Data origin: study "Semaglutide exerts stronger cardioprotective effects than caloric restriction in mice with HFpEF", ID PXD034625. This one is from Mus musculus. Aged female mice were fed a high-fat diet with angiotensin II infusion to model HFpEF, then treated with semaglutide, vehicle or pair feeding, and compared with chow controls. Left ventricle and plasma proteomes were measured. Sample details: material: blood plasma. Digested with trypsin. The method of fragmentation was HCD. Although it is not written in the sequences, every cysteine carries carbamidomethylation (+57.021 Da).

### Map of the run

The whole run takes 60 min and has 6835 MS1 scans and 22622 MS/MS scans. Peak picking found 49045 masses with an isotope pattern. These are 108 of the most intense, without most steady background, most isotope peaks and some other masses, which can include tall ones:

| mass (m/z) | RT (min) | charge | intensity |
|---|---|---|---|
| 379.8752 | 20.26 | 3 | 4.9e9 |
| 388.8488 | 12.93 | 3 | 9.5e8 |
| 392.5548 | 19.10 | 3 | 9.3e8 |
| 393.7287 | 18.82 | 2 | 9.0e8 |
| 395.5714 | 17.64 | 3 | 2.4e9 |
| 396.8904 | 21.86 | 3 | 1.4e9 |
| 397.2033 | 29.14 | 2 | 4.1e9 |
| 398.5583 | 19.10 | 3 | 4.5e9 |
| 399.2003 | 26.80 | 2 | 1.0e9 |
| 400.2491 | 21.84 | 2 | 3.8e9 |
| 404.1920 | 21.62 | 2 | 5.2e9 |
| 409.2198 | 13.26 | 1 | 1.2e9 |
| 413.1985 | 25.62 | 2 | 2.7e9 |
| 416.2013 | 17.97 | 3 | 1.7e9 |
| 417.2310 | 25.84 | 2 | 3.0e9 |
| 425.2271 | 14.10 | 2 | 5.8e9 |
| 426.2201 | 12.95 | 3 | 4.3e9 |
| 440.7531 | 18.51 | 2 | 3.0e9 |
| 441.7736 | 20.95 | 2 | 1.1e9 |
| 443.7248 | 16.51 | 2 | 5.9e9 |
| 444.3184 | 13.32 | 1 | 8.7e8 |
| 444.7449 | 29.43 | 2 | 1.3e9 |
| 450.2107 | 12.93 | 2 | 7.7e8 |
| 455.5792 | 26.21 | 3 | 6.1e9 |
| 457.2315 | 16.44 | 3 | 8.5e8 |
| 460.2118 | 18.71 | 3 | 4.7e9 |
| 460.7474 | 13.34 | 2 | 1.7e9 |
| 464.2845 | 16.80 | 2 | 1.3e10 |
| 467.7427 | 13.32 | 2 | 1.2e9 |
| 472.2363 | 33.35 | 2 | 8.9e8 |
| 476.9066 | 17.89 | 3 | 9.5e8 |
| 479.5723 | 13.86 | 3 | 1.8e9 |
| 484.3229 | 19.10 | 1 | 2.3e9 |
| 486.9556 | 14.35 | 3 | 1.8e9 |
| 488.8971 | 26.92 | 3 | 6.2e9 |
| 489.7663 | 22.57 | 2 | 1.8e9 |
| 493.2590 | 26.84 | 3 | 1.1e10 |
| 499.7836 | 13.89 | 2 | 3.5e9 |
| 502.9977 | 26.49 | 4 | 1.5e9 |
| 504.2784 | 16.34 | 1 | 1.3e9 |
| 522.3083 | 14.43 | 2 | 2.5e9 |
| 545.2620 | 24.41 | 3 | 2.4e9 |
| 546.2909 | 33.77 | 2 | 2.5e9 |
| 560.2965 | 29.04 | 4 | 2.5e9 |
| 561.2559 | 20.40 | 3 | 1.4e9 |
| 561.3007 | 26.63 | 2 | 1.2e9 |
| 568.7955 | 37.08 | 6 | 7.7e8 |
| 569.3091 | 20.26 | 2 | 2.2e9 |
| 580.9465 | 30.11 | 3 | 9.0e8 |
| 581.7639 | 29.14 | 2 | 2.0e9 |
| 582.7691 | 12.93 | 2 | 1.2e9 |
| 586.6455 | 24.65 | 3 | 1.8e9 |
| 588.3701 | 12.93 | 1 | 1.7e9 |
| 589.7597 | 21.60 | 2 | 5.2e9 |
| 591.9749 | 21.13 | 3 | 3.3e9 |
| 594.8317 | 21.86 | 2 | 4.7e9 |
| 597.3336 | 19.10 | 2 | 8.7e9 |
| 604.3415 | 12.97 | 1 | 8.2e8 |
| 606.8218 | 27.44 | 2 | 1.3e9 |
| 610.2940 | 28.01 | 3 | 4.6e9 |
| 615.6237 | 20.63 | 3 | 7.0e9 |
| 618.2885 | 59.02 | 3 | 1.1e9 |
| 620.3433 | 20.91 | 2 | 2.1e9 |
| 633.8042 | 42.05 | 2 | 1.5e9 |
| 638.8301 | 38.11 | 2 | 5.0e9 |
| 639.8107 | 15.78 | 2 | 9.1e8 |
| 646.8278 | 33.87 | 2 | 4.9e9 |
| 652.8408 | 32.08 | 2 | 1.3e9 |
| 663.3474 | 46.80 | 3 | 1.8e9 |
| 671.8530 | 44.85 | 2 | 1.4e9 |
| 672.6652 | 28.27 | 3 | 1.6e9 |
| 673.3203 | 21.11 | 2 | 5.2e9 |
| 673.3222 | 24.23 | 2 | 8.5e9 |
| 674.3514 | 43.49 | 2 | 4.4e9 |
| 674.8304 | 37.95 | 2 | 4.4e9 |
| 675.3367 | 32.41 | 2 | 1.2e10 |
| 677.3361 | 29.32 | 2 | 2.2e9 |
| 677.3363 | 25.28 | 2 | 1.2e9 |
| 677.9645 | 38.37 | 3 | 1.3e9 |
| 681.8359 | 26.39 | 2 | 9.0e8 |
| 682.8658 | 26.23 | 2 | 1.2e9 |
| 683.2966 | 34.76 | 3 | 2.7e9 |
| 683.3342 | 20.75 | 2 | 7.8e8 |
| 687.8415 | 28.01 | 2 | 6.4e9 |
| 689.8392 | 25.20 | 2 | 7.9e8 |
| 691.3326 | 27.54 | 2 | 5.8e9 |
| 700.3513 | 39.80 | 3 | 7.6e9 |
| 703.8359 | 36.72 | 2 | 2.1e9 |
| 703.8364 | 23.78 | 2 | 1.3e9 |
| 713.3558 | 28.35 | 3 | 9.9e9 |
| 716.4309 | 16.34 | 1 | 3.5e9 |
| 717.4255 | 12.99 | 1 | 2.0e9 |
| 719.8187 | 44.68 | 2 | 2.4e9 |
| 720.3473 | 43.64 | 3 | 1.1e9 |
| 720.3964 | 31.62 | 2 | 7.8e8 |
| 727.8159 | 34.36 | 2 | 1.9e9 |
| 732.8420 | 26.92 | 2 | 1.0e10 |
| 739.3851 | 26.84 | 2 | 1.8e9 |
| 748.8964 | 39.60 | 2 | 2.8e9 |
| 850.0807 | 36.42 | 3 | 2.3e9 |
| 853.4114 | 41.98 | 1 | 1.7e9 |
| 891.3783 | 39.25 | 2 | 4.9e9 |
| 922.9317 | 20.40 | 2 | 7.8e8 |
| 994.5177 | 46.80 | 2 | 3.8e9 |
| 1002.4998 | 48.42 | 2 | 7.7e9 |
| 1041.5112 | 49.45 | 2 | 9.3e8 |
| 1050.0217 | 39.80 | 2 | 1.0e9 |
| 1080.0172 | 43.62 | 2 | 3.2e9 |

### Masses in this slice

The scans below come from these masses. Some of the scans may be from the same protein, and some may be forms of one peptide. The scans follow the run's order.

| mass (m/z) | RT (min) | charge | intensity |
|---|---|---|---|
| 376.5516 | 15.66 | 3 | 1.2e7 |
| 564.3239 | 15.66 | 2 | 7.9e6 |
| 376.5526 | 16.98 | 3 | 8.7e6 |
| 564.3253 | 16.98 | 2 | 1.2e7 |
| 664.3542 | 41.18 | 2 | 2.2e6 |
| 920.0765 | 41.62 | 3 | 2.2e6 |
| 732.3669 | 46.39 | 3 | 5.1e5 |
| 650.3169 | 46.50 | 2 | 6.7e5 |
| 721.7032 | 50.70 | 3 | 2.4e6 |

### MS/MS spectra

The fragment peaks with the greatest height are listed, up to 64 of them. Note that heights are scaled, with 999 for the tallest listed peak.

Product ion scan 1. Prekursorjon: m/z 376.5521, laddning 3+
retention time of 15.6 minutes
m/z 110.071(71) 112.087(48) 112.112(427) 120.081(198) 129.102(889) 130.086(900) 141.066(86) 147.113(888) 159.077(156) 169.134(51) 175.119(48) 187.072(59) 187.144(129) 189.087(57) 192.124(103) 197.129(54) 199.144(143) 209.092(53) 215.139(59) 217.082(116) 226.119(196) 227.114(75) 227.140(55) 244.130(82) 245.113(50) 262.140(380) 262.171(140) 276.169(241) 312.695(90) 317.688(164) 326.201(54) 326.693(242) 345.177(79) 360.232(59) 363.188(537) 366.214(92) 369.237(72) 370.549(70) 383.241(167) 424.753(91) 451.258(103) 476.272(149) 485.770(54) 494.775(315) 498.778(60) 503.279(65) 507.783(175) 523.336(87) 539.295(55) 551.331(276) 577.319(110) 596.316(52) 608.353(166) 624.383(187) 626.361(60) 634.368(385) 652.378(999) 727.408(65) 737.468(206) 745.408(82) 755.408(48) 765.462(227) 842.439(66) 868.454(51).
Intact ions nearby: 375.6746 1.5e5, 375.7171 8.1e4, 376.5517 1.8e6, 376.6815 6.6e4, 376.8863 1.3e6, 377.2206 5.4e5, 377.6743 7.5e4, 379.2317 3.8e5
Peak assignments: y1 +K 147.113; y2 +D 262.140; y3 +T 363.188; y4 +I 476.272; y5 +T 577.319; y7 +PA 745.408; y8^2 +R 451.258; y9^2 +S 494.775; b2 +[Delta:H(2)C(2)]-LS 227.140; b3 +R 383.241; b3^2 192.124; b5 +PA 551.331; b5^2 276.169; b6 +T 652.378; b6^2 326.693; b7 +I 765.462; y1-H2O 129.102; y1-NH3 130.086; y2-H2O 244.130; y2-NH3 245.113; y3-H2O 345.177; y9-H2O^2 485.770; b3-NH3 366.214; b6-H2O 634.368; b6-H2O^2 317.688; b8-H2O^2 424.753; a1 112.112; a2 199.144; a5 523.336; a6 624.383; a7 737.468; p-H2O^3 370.549; internal TI-CO 187.144; internal TD-CO 189.087; internal TI-H2O 197.129; internal TI 215.139; internal TD 217.082; immonium R-NH3 112.087
First choice: [Delta:H(2)C(2)]-LSRPATITDK [85%]; alternatively other [15%]
Source protein: Plasminogen (Plg, P20918)

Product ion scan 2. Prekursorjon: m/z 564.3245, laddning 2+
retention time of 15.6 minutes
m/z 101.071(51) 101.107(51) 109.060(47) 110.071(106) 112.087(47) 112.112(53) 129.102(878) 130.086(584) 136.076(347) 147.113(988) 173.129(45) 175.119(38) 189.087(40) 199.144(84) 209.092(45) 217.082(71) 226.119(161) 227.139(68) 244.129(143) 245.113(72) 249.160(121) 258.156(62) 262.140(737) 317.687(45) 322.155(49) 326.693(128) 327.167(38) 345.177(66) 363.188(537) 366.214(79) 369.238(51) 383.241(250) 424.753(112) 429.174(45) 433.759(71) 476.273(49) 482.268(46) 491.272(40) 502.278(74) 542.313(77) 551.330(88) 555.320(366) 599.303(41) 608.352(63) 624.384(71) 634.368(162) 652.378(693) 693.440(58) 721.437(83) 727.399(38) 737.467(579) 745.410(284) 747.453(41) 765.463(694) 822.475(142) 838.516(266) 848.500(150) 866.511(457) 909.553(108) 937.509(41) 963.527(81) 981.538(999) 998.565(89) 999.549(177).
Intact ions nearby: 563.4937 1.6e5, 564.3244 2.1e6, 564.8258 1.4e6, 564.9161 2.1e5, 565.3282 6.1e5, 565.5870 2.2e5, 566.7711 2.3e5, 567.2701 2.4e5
Same neutral mass as scan 1, at another charge and at about the same time. Recurring here: scan 1's b6, b6^2, b7, y1, y2, y3, y4 and y7.
Peak assignments: y1 +K 147.113; y2 +D 262.140; y3 +T 363.188; y4 +I 476.273; y7 +PAT 745.410; b2 +[Delta:H(2)C(2)]-LS 227.139; b3 +R 383.241; b5 +PA 551.330; b6 +T 652.378; b6^2 326.693; b7 +I 765.463; b8 +T 866.511; b8^2 433.759; b9 +D 981.538; b9^2 491.272; y1-H2O 129.102; y1-NH3 130.086; y2-H2O 244.129; y2-NH3 245.113; y3-H2O 345.177; y7-H2O 727.399; b3-NH3 366.214; b6-H2O 634.368; b6-H2O^2 317.687; b7-H2O 747.453; b8-H2O 848.500; b8-H2O^2 424.753; b9-H2O 963.527; b9-H2O^2 482.268; a1 112.112; a2 199.144; a6 624.384; a7 737.467; a8 838.516; p-H2O^2 555.320; internal TD-CO 189.087; internal TD 217.082; internal PATITD 599.303; immonium K 101.107; immonium R-NH3 112.087
First choice: [Delta:H(2)C(2)]-LSRPATITDK [85%]; alternatively other [15%]
Source protein: Plasminogen (Plg, P20918)

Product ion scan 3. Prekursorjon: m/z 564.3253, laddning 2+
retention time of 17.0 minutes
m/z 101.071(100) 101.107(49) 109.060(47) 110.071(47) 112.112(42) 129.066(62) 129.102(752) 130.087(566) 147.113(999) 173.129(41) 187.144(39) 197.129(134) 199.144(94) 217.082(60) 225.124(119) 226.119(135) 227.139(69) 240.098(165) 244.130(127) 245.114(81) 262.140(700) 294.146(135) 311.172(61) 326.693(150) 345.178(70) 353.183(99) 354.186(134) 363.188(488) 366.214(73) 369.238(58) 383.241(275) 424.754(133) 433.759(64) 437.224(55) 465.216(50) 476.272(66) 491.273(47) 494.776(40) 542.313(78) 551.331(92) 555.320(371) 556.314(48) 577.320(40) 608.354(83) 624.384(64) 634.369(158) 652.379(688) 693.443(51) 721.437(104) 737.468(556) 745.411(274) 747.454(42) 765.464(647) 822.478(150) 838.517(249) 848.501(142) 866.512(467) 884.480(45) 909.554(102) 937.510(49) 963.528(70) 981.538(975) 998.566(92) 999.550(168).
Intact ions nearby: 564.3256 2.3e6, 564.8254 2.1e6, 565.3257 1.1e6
Same neutral mass as scan 1, in a different charge state. Shared peaks include that scan's b7, y1, y2, y3, y4, y5, y7 and y9^2.
Peak assignments: y1 +K 147.113; y2 +D 262.140; y3 +T 363.188; y4 +I 476.272; y5 +T 577.320; y7 +PA 745.411; y9^2 +SR 494.776; b2 +[Delta:H(2)C(2)]-LS 227.139; b3 +R 383.241; b5 +PA 551.331; b6 +T 652.379; b6^2 326.693; b7 +I 765.464; b8 +T 866.512; b8^2 433.759; b9 +D 981.538; b9^2 491.273; y1-H2O 129.102; y1-NH3 130.087; y2-H2O 244.130; y2-NH3 245.114; y3-H2O 345.178; y8-NH3 884.480; b3-NH3 366.214; b6-H2O 634.369; b7-H2O 747.454; b8-H2O 848.501; b8-H2O^2 424.754; b9-H2O 963.528; a1 112.112; a2 199.144; a6 624.384; a7 737.468; a8 838.517; p-H2O^2 555.320; internal TD 217.082; immonium K 101.107
First choice: [Delta:H(2)C(2)]-LSRPATITDK [90%]
Source protein: Plasminogen (Plg, P20918)

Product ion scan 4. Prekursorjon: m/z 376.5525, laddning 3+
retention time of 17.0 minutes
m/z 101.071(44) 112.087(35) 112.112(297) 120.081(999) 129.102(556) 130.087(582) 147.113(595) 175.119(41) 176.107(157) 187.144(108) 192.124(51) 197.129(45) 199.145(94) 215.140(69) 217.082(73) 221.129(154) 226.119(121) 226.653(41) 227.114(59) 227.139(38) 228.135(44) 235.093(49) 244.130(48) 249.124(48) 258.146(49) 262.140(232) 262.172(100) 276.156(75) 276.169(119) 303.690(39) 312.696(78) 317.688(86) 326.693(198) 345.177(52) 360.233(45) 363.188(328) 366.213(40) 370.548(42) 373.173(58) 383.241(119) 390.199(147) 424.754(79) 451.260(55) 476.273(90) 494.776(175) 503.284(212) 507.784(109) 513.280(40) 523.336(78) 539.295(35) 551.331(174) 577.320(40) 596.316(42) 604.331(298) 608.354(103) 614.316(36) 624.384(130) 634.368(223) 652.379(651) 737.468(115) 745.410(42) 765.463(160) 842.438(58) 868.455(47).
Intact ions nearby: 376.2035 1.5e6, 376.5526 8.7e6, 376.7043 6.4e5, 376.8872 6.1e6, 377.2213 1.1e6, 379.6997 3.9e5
The same neutral mass as scan 3, in a different charge state and at about the same time. The peaks in common include scan 3's b7, y1, y2, y3, y4, y5, y7 and y9^2.
Peak assignments: y1 +K 147.113; y2 +D 262.140; y3 +T 363.188; y4 +I 476.273; y5 +T 577.320; y7 +PA 745.410; y8^2 +R 451.260; y9^2 +S 494.776; b2 +[Delta:H(2)C(2)]-LS 227.139; b3 +R 383.241; b3^2 192.124; b5 +PA 551.331; b5^2 276.169; b6 +T 652.379; b6^2 326.693; b7 +I 765.463; y1-H2O 129.102; y1-NH3 130.087; y2-H2O 244.130; y3-H2O 345.177; b3-NH3 366.213; b6-H2O 634.368; b6-H2O^2 317.688; b8-H2O^2 424.754; a1 112.112; a2 199.145; a5 523.336; a6 624.384; a7 737.468; p-H2O^3 370.548; internal TI-CO 187.144; internal TI-H2O 197.129; internal TI 215.140; internal TD 217.082; immonium R-NH3 112.087
First choice: [Delta:H(2)C(2)]-LSRPATITDK [90%]
Source protein: Plasminogen (Plg, P20918)

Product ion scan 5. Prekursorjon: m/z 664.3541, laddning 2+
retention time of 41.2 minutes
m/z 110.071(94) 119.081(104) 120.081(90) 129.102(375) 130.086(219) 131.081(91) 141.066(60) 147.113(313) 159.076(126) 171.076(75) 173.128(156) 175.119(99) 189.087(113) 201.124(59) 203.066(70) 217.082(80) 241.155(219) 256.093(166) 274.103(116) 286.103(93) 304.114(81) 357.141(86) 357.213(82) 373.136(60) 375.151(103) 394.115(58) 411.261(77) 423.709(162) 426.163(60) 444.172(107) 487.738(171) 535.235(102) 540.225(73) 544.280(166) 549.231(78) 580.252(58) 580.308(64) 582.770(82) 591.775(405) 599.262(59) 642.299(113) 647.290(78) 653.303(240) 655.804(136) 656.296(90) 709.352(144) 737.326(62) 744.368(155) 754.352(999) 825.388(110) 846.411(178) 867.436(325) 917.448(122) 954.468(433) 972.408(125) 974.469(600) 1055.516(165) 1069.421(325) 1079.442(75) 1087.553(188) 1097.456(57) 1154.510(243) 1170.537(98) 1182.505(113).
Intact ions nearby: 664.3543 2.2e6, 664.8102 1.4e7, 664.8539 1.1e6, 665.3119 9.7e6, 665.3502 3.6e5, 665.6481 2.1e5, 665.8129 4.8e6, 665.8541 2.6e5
Peak assignments: y1 +R 175.119; y4 +EYI 580.308; y5 +E 709.352; y6 +H 846.411; y6^2 423.709; y7 +A 917.448; y8 +G 974.469; y8^2 487.738; y9 +L 1087.553; y9^2 544.280; b2 +[Formyl]-VI 241.155; b4 +LG 411.261; immonium H 110.071
First choice: [Formyl]-VILGAHEEYIR [80%]; alternatively other [20%]
Source protein: Plasminogen (Plg, P20918), if the peptide is right

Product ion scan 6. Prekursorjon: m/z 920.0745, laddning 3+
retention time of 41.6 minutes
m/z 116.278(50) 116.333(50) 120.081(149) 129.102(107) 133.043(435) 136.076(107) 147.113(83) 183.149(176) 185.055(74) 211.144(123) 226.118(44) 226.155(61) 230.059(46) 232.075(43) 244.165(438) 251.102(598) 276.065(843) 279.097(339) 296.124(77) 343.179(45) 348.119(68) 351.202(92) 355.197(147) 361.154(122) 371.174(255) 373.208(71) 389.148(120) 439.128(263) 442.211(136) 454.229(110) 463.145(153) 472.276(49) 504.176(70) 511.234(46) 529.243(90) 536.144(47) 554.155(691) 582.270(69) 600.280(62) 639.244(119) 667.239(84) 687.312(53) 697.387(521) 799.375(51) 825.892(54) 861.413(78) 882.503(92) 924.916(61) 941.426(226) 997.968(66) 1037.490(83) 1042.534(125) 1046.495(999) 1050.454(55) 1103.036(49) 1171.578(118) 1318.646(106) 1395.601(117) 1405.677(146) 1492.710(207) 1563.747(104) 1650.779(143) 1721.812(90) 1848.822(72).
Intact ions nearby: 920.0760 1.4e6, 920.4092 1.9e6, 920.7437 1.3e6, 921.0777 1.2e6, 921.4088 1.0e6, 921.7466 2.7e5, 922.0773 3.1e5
Peak assignments: y1 +K 147.113; y2 +P 244.165; y3 +E 373.208; y4 +V 472.276; y6 +PQ 697.387; y8 +GK 882.503; y9 +C 1042.534; y10 +E 1171.578; y11 +F 1318.646; y12 +S 1405.677; y13 +S 1492.710; y14 +A 1563.747; y15 +S 1650.779; y15^2 825.892; y16 +A 1721.812; y16^2 861.413; y17^2 +C 941.426; y18^2 +L 997.968; y19^2 +P 1046.495; y20^2 +I 1103.036; b2 +DY 279.097; b3 +C 439.128; b4 +D 554.155; b5 +I 667.239; y1-H2O 129.102; y2-H2O 226.155; y3-H2O 355.197; y19-H2O^2 1037.490; b4-H2O 536.144; a2 251.102; a5 639.244; internal IP-CO 183.149; internal IP 211.144; internal PQ 226.118; internal CA 232.075; internal CD 276.065; internal PLC 371.174; internal CDI 389.148; internal PLCA 442.211; internal PQVE 454.229; internal PLCAS 529.243; internal PLCASA 600.280; immonium F 120.081; immonium C(cam) 133.043; immonium Y 136.076
First choice: DYCDIPLCASASSFECGKPQVEPK [99%]
Source protein: Plasminogen (Plg, P20918)

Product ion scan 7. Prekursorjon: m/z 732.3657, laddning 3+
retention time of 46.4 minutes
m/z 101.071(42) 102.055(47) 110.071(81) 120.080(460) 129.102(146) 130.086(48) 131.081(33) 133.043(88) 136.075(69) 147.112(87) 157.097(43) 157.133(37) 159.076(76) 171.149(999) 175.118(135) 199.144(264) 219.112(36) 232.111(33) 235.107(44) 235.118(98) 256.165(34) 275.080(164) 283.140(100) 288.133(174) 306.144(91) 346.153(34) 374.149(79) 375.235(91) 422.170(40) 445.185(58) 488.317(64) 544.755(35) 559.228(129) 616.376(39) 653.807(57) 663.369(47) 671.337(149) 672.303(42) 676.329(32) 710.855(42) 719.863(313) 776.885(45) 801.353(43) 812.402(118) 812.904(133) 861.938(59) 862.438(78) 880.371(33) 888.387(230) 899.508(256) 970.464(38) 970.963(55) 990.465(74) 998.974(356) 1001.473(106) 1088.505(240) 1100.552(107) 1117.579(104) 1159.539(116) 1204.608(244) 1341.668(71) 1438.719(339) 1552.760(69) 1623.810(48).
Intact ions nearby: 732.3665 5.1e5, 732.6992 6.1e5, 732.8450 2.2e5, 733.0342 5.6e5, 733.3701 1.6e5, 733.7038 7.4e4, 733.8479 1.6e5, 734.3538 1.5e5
Peak assignments: y1 +R 175.118; y3 +SL 375.235; y4 +I 488.317; y5 +Q 616.376; y7 +PW 899.508; y8 +W[Dioxidation] 1117.579; y9 +S 1204.608; y10 +H 1341.668; y10^2 671.337; y11 +P 1438.719; y11^2 719.863; y12 +N 1552.760; y12^2 776.885; y13 +A 1623.810; y13^2 812.402; y14^2 +V 861.938; y16^2 +GC 970.464; y17^2 +G 998.974; b2 +VV 199.144; b3 +G 256.165; y8-NH3 1100.552; y11-H2O^2 710.855; y17-NH3^2 990.465; a2 171.149; internal VG-CO 129.102; internal VG 157.097; internal PH 235.118; internal GGC 275.080; internal ANP 283.140; internal VGGC 374.149; internal CVAN 445.185; immonium Q 101.071; immonium H 110.071; immonium C(cam) 133.043; y13^2+i 812.904; y14^2+i 862.438; y16^2+i 970.963
First choice: VVGGCVANPHSW[Dioxidation]PWQISLR [90%]
Source protein: Plasminogen (Plg, P20918)

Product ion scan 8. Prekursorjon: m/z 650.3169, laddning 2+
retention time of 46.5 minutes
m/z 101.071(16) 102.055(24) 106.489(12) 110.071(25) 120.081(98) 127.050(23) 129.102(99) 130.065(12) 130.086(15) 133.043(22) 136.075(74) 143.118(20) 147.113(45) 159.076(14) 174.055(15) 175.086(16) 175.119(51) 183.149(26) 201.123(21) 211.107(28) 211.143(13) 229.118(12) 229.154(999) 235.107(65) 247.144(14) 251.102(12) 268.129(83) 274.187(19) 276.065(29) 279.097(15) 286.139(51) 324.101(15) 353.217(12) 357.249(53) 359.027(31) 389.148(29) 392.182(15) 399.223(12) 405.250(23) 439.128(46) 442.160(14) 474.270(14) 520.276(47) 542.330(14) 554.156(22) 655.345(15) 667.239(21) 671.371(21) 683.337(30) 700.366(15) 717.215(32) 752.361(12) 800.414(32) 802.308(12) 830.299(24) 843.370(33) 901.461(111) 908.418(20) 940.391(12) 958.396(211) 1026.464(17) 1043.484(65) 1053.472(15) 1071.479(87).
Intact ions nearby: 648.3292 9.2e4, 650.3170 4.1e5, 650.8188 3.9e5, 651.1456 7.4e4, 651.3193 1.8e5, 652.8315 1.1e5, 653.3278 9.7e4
Peak assignments: y2 +PL 229.154; b3 +KLY 405.250; b4 +D 520.276; b5 +Y 683.337; b6 +C 843.370; b7 +D 958.396; b8 +I 1071.479; y2-H2O 211.143; b7-H2O 940.391; b8-H2O 1053.472; a5 655.345; a8 1043.484; internal DI-CO 201.123; internal DI 229.118; internal YD-CO 251.102; internal CD 276.065; internal YD 279.097; internal YC 324.101; internal CDI 389.148; internal LYD 392.182; internal DYC 439.128; internal YDY 442.160; internal DYCD 554.156; immonium C(cam) 133.043; immonium Y 136.075
First choice: KLYDYCDIPL [99%]
Source protein: Plasminogen (Plg, P20918)

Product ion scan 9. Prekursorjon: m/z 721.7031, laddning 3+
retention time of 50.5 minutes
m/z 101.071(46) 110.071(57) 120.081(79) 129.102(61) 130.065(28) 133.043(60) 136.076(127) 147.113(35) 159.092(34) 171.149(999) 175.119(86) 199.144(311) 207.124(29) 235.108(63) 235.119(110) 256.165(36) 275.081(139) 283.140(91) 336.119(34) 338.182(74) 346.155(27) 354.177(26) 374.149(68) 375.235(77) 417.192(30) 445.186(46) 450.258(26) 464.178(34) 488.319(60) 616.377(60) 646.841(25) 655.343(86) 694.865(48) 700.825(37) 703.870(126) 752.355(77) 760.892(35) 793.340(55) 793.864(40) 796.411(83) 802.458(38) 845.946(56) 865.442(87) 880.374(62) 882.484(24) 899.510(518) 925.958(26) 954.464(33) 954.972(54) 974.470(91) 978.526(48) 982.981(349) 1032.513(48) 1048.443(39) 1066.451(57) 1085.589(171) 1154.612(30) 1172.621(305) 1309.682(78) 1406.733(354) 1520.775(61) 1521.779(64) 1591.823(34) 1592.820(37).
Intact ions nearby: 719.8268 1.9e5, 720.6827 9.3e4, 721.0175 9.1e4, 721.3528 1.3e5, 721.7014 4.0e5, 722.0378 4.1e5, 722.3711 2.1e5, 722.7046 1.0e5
Compared with scan 7, the neutral mass is about 31.99 Da lighter. Shared peaks include that scan's b2, b3, y1, y3, y4, y5 and y7. Moved by the same mass, divided by the ion's charge: that scan's y8 to 1085.589, y9 to 1172.621, y10 to 1309.682, y10^2 to 655.343, y11 to 1406.733.
Peak assignments: y1 +R 175.119; y3 +SL 375.235; y4 +I 488.319; y5 +Q 616.377; y6 +W 802.458; y7 +P 899.510; y7^2 450.258; y8 +W 1085.589; y9 +S 1172.621; y10 +H 1309.682; y10^2 655.343; y11 +P 1406.733; y11^2 703.870; y12 +N 1520.775; y12^2 760.892; y13 +A 1591.823; y13^2 796.411; y14^2 +V 845.946; y15^2 +C 925.958; y16^2 +G 954.464; y17^2 +G 982.981; y18^2 +V 1032.513; b2 +VV 199.144; b3 +G 256.165; y7-NH3 882.484; y9-H2O 1154.612; y11-H2O^2 694.865; a2 171.149; internal PH-CO 207.124; internal PH 235.119; internal GGC 275.081; internal ANP 283.140; internal VGGC 374.149; internal CVAN 445.186; immonium Q 101.071; immonium H 110.071; immonium C(cam) 133.043; immonium W 159.092; y16^2+i 954.972; y12+i 1521.779; y13+i 1592.820
First choice: VVGGCVANPHSWPWQISLR [99%]
Source protein: Plasminogen (Plg, P20918)

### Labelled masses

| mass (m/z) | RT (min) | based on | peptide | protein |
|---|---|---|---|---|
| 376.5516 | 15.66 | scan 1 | [Delta:H(2)C(2)]-LSRPATITDK | Plg |
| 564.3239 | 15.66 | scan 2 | [Delta:H(2)C(2)]-LSRPATITDK | Plg |
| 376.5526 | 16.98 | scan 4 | [Delta:H(2)C(2)]-LSRPATITDK | Plg |
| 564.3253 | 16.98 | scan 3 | [Delta:H(2)C(2)]-LSRPATITDK | Plg |
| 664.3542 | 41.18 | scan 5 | [Formyl]-VILGAHEEYIR (uncertain) | Plg, if the peptide is right |
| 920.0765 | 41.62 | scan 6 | DYCDIPLCASASSFECGKPQVEPK | Plg |
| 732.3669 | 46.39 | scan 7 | VVGGCVANPHSW[Dioxidation]PWQISLR | Plg |
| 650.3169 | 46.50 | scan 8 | KLYDYCDIPL | Plg |
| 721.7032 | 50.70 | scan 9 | VVGGCVANPHSWPWQISLR | Plg |

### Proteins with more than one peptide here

- Scans 1, 2, 3, 4, 6, 7, 8 and 9: 4 peptides of Plasminogen (Plg, P20918). These scans cover residues 550-576, 582-600 and 673-682 of its 812 residues. Scan 5 may belong here too.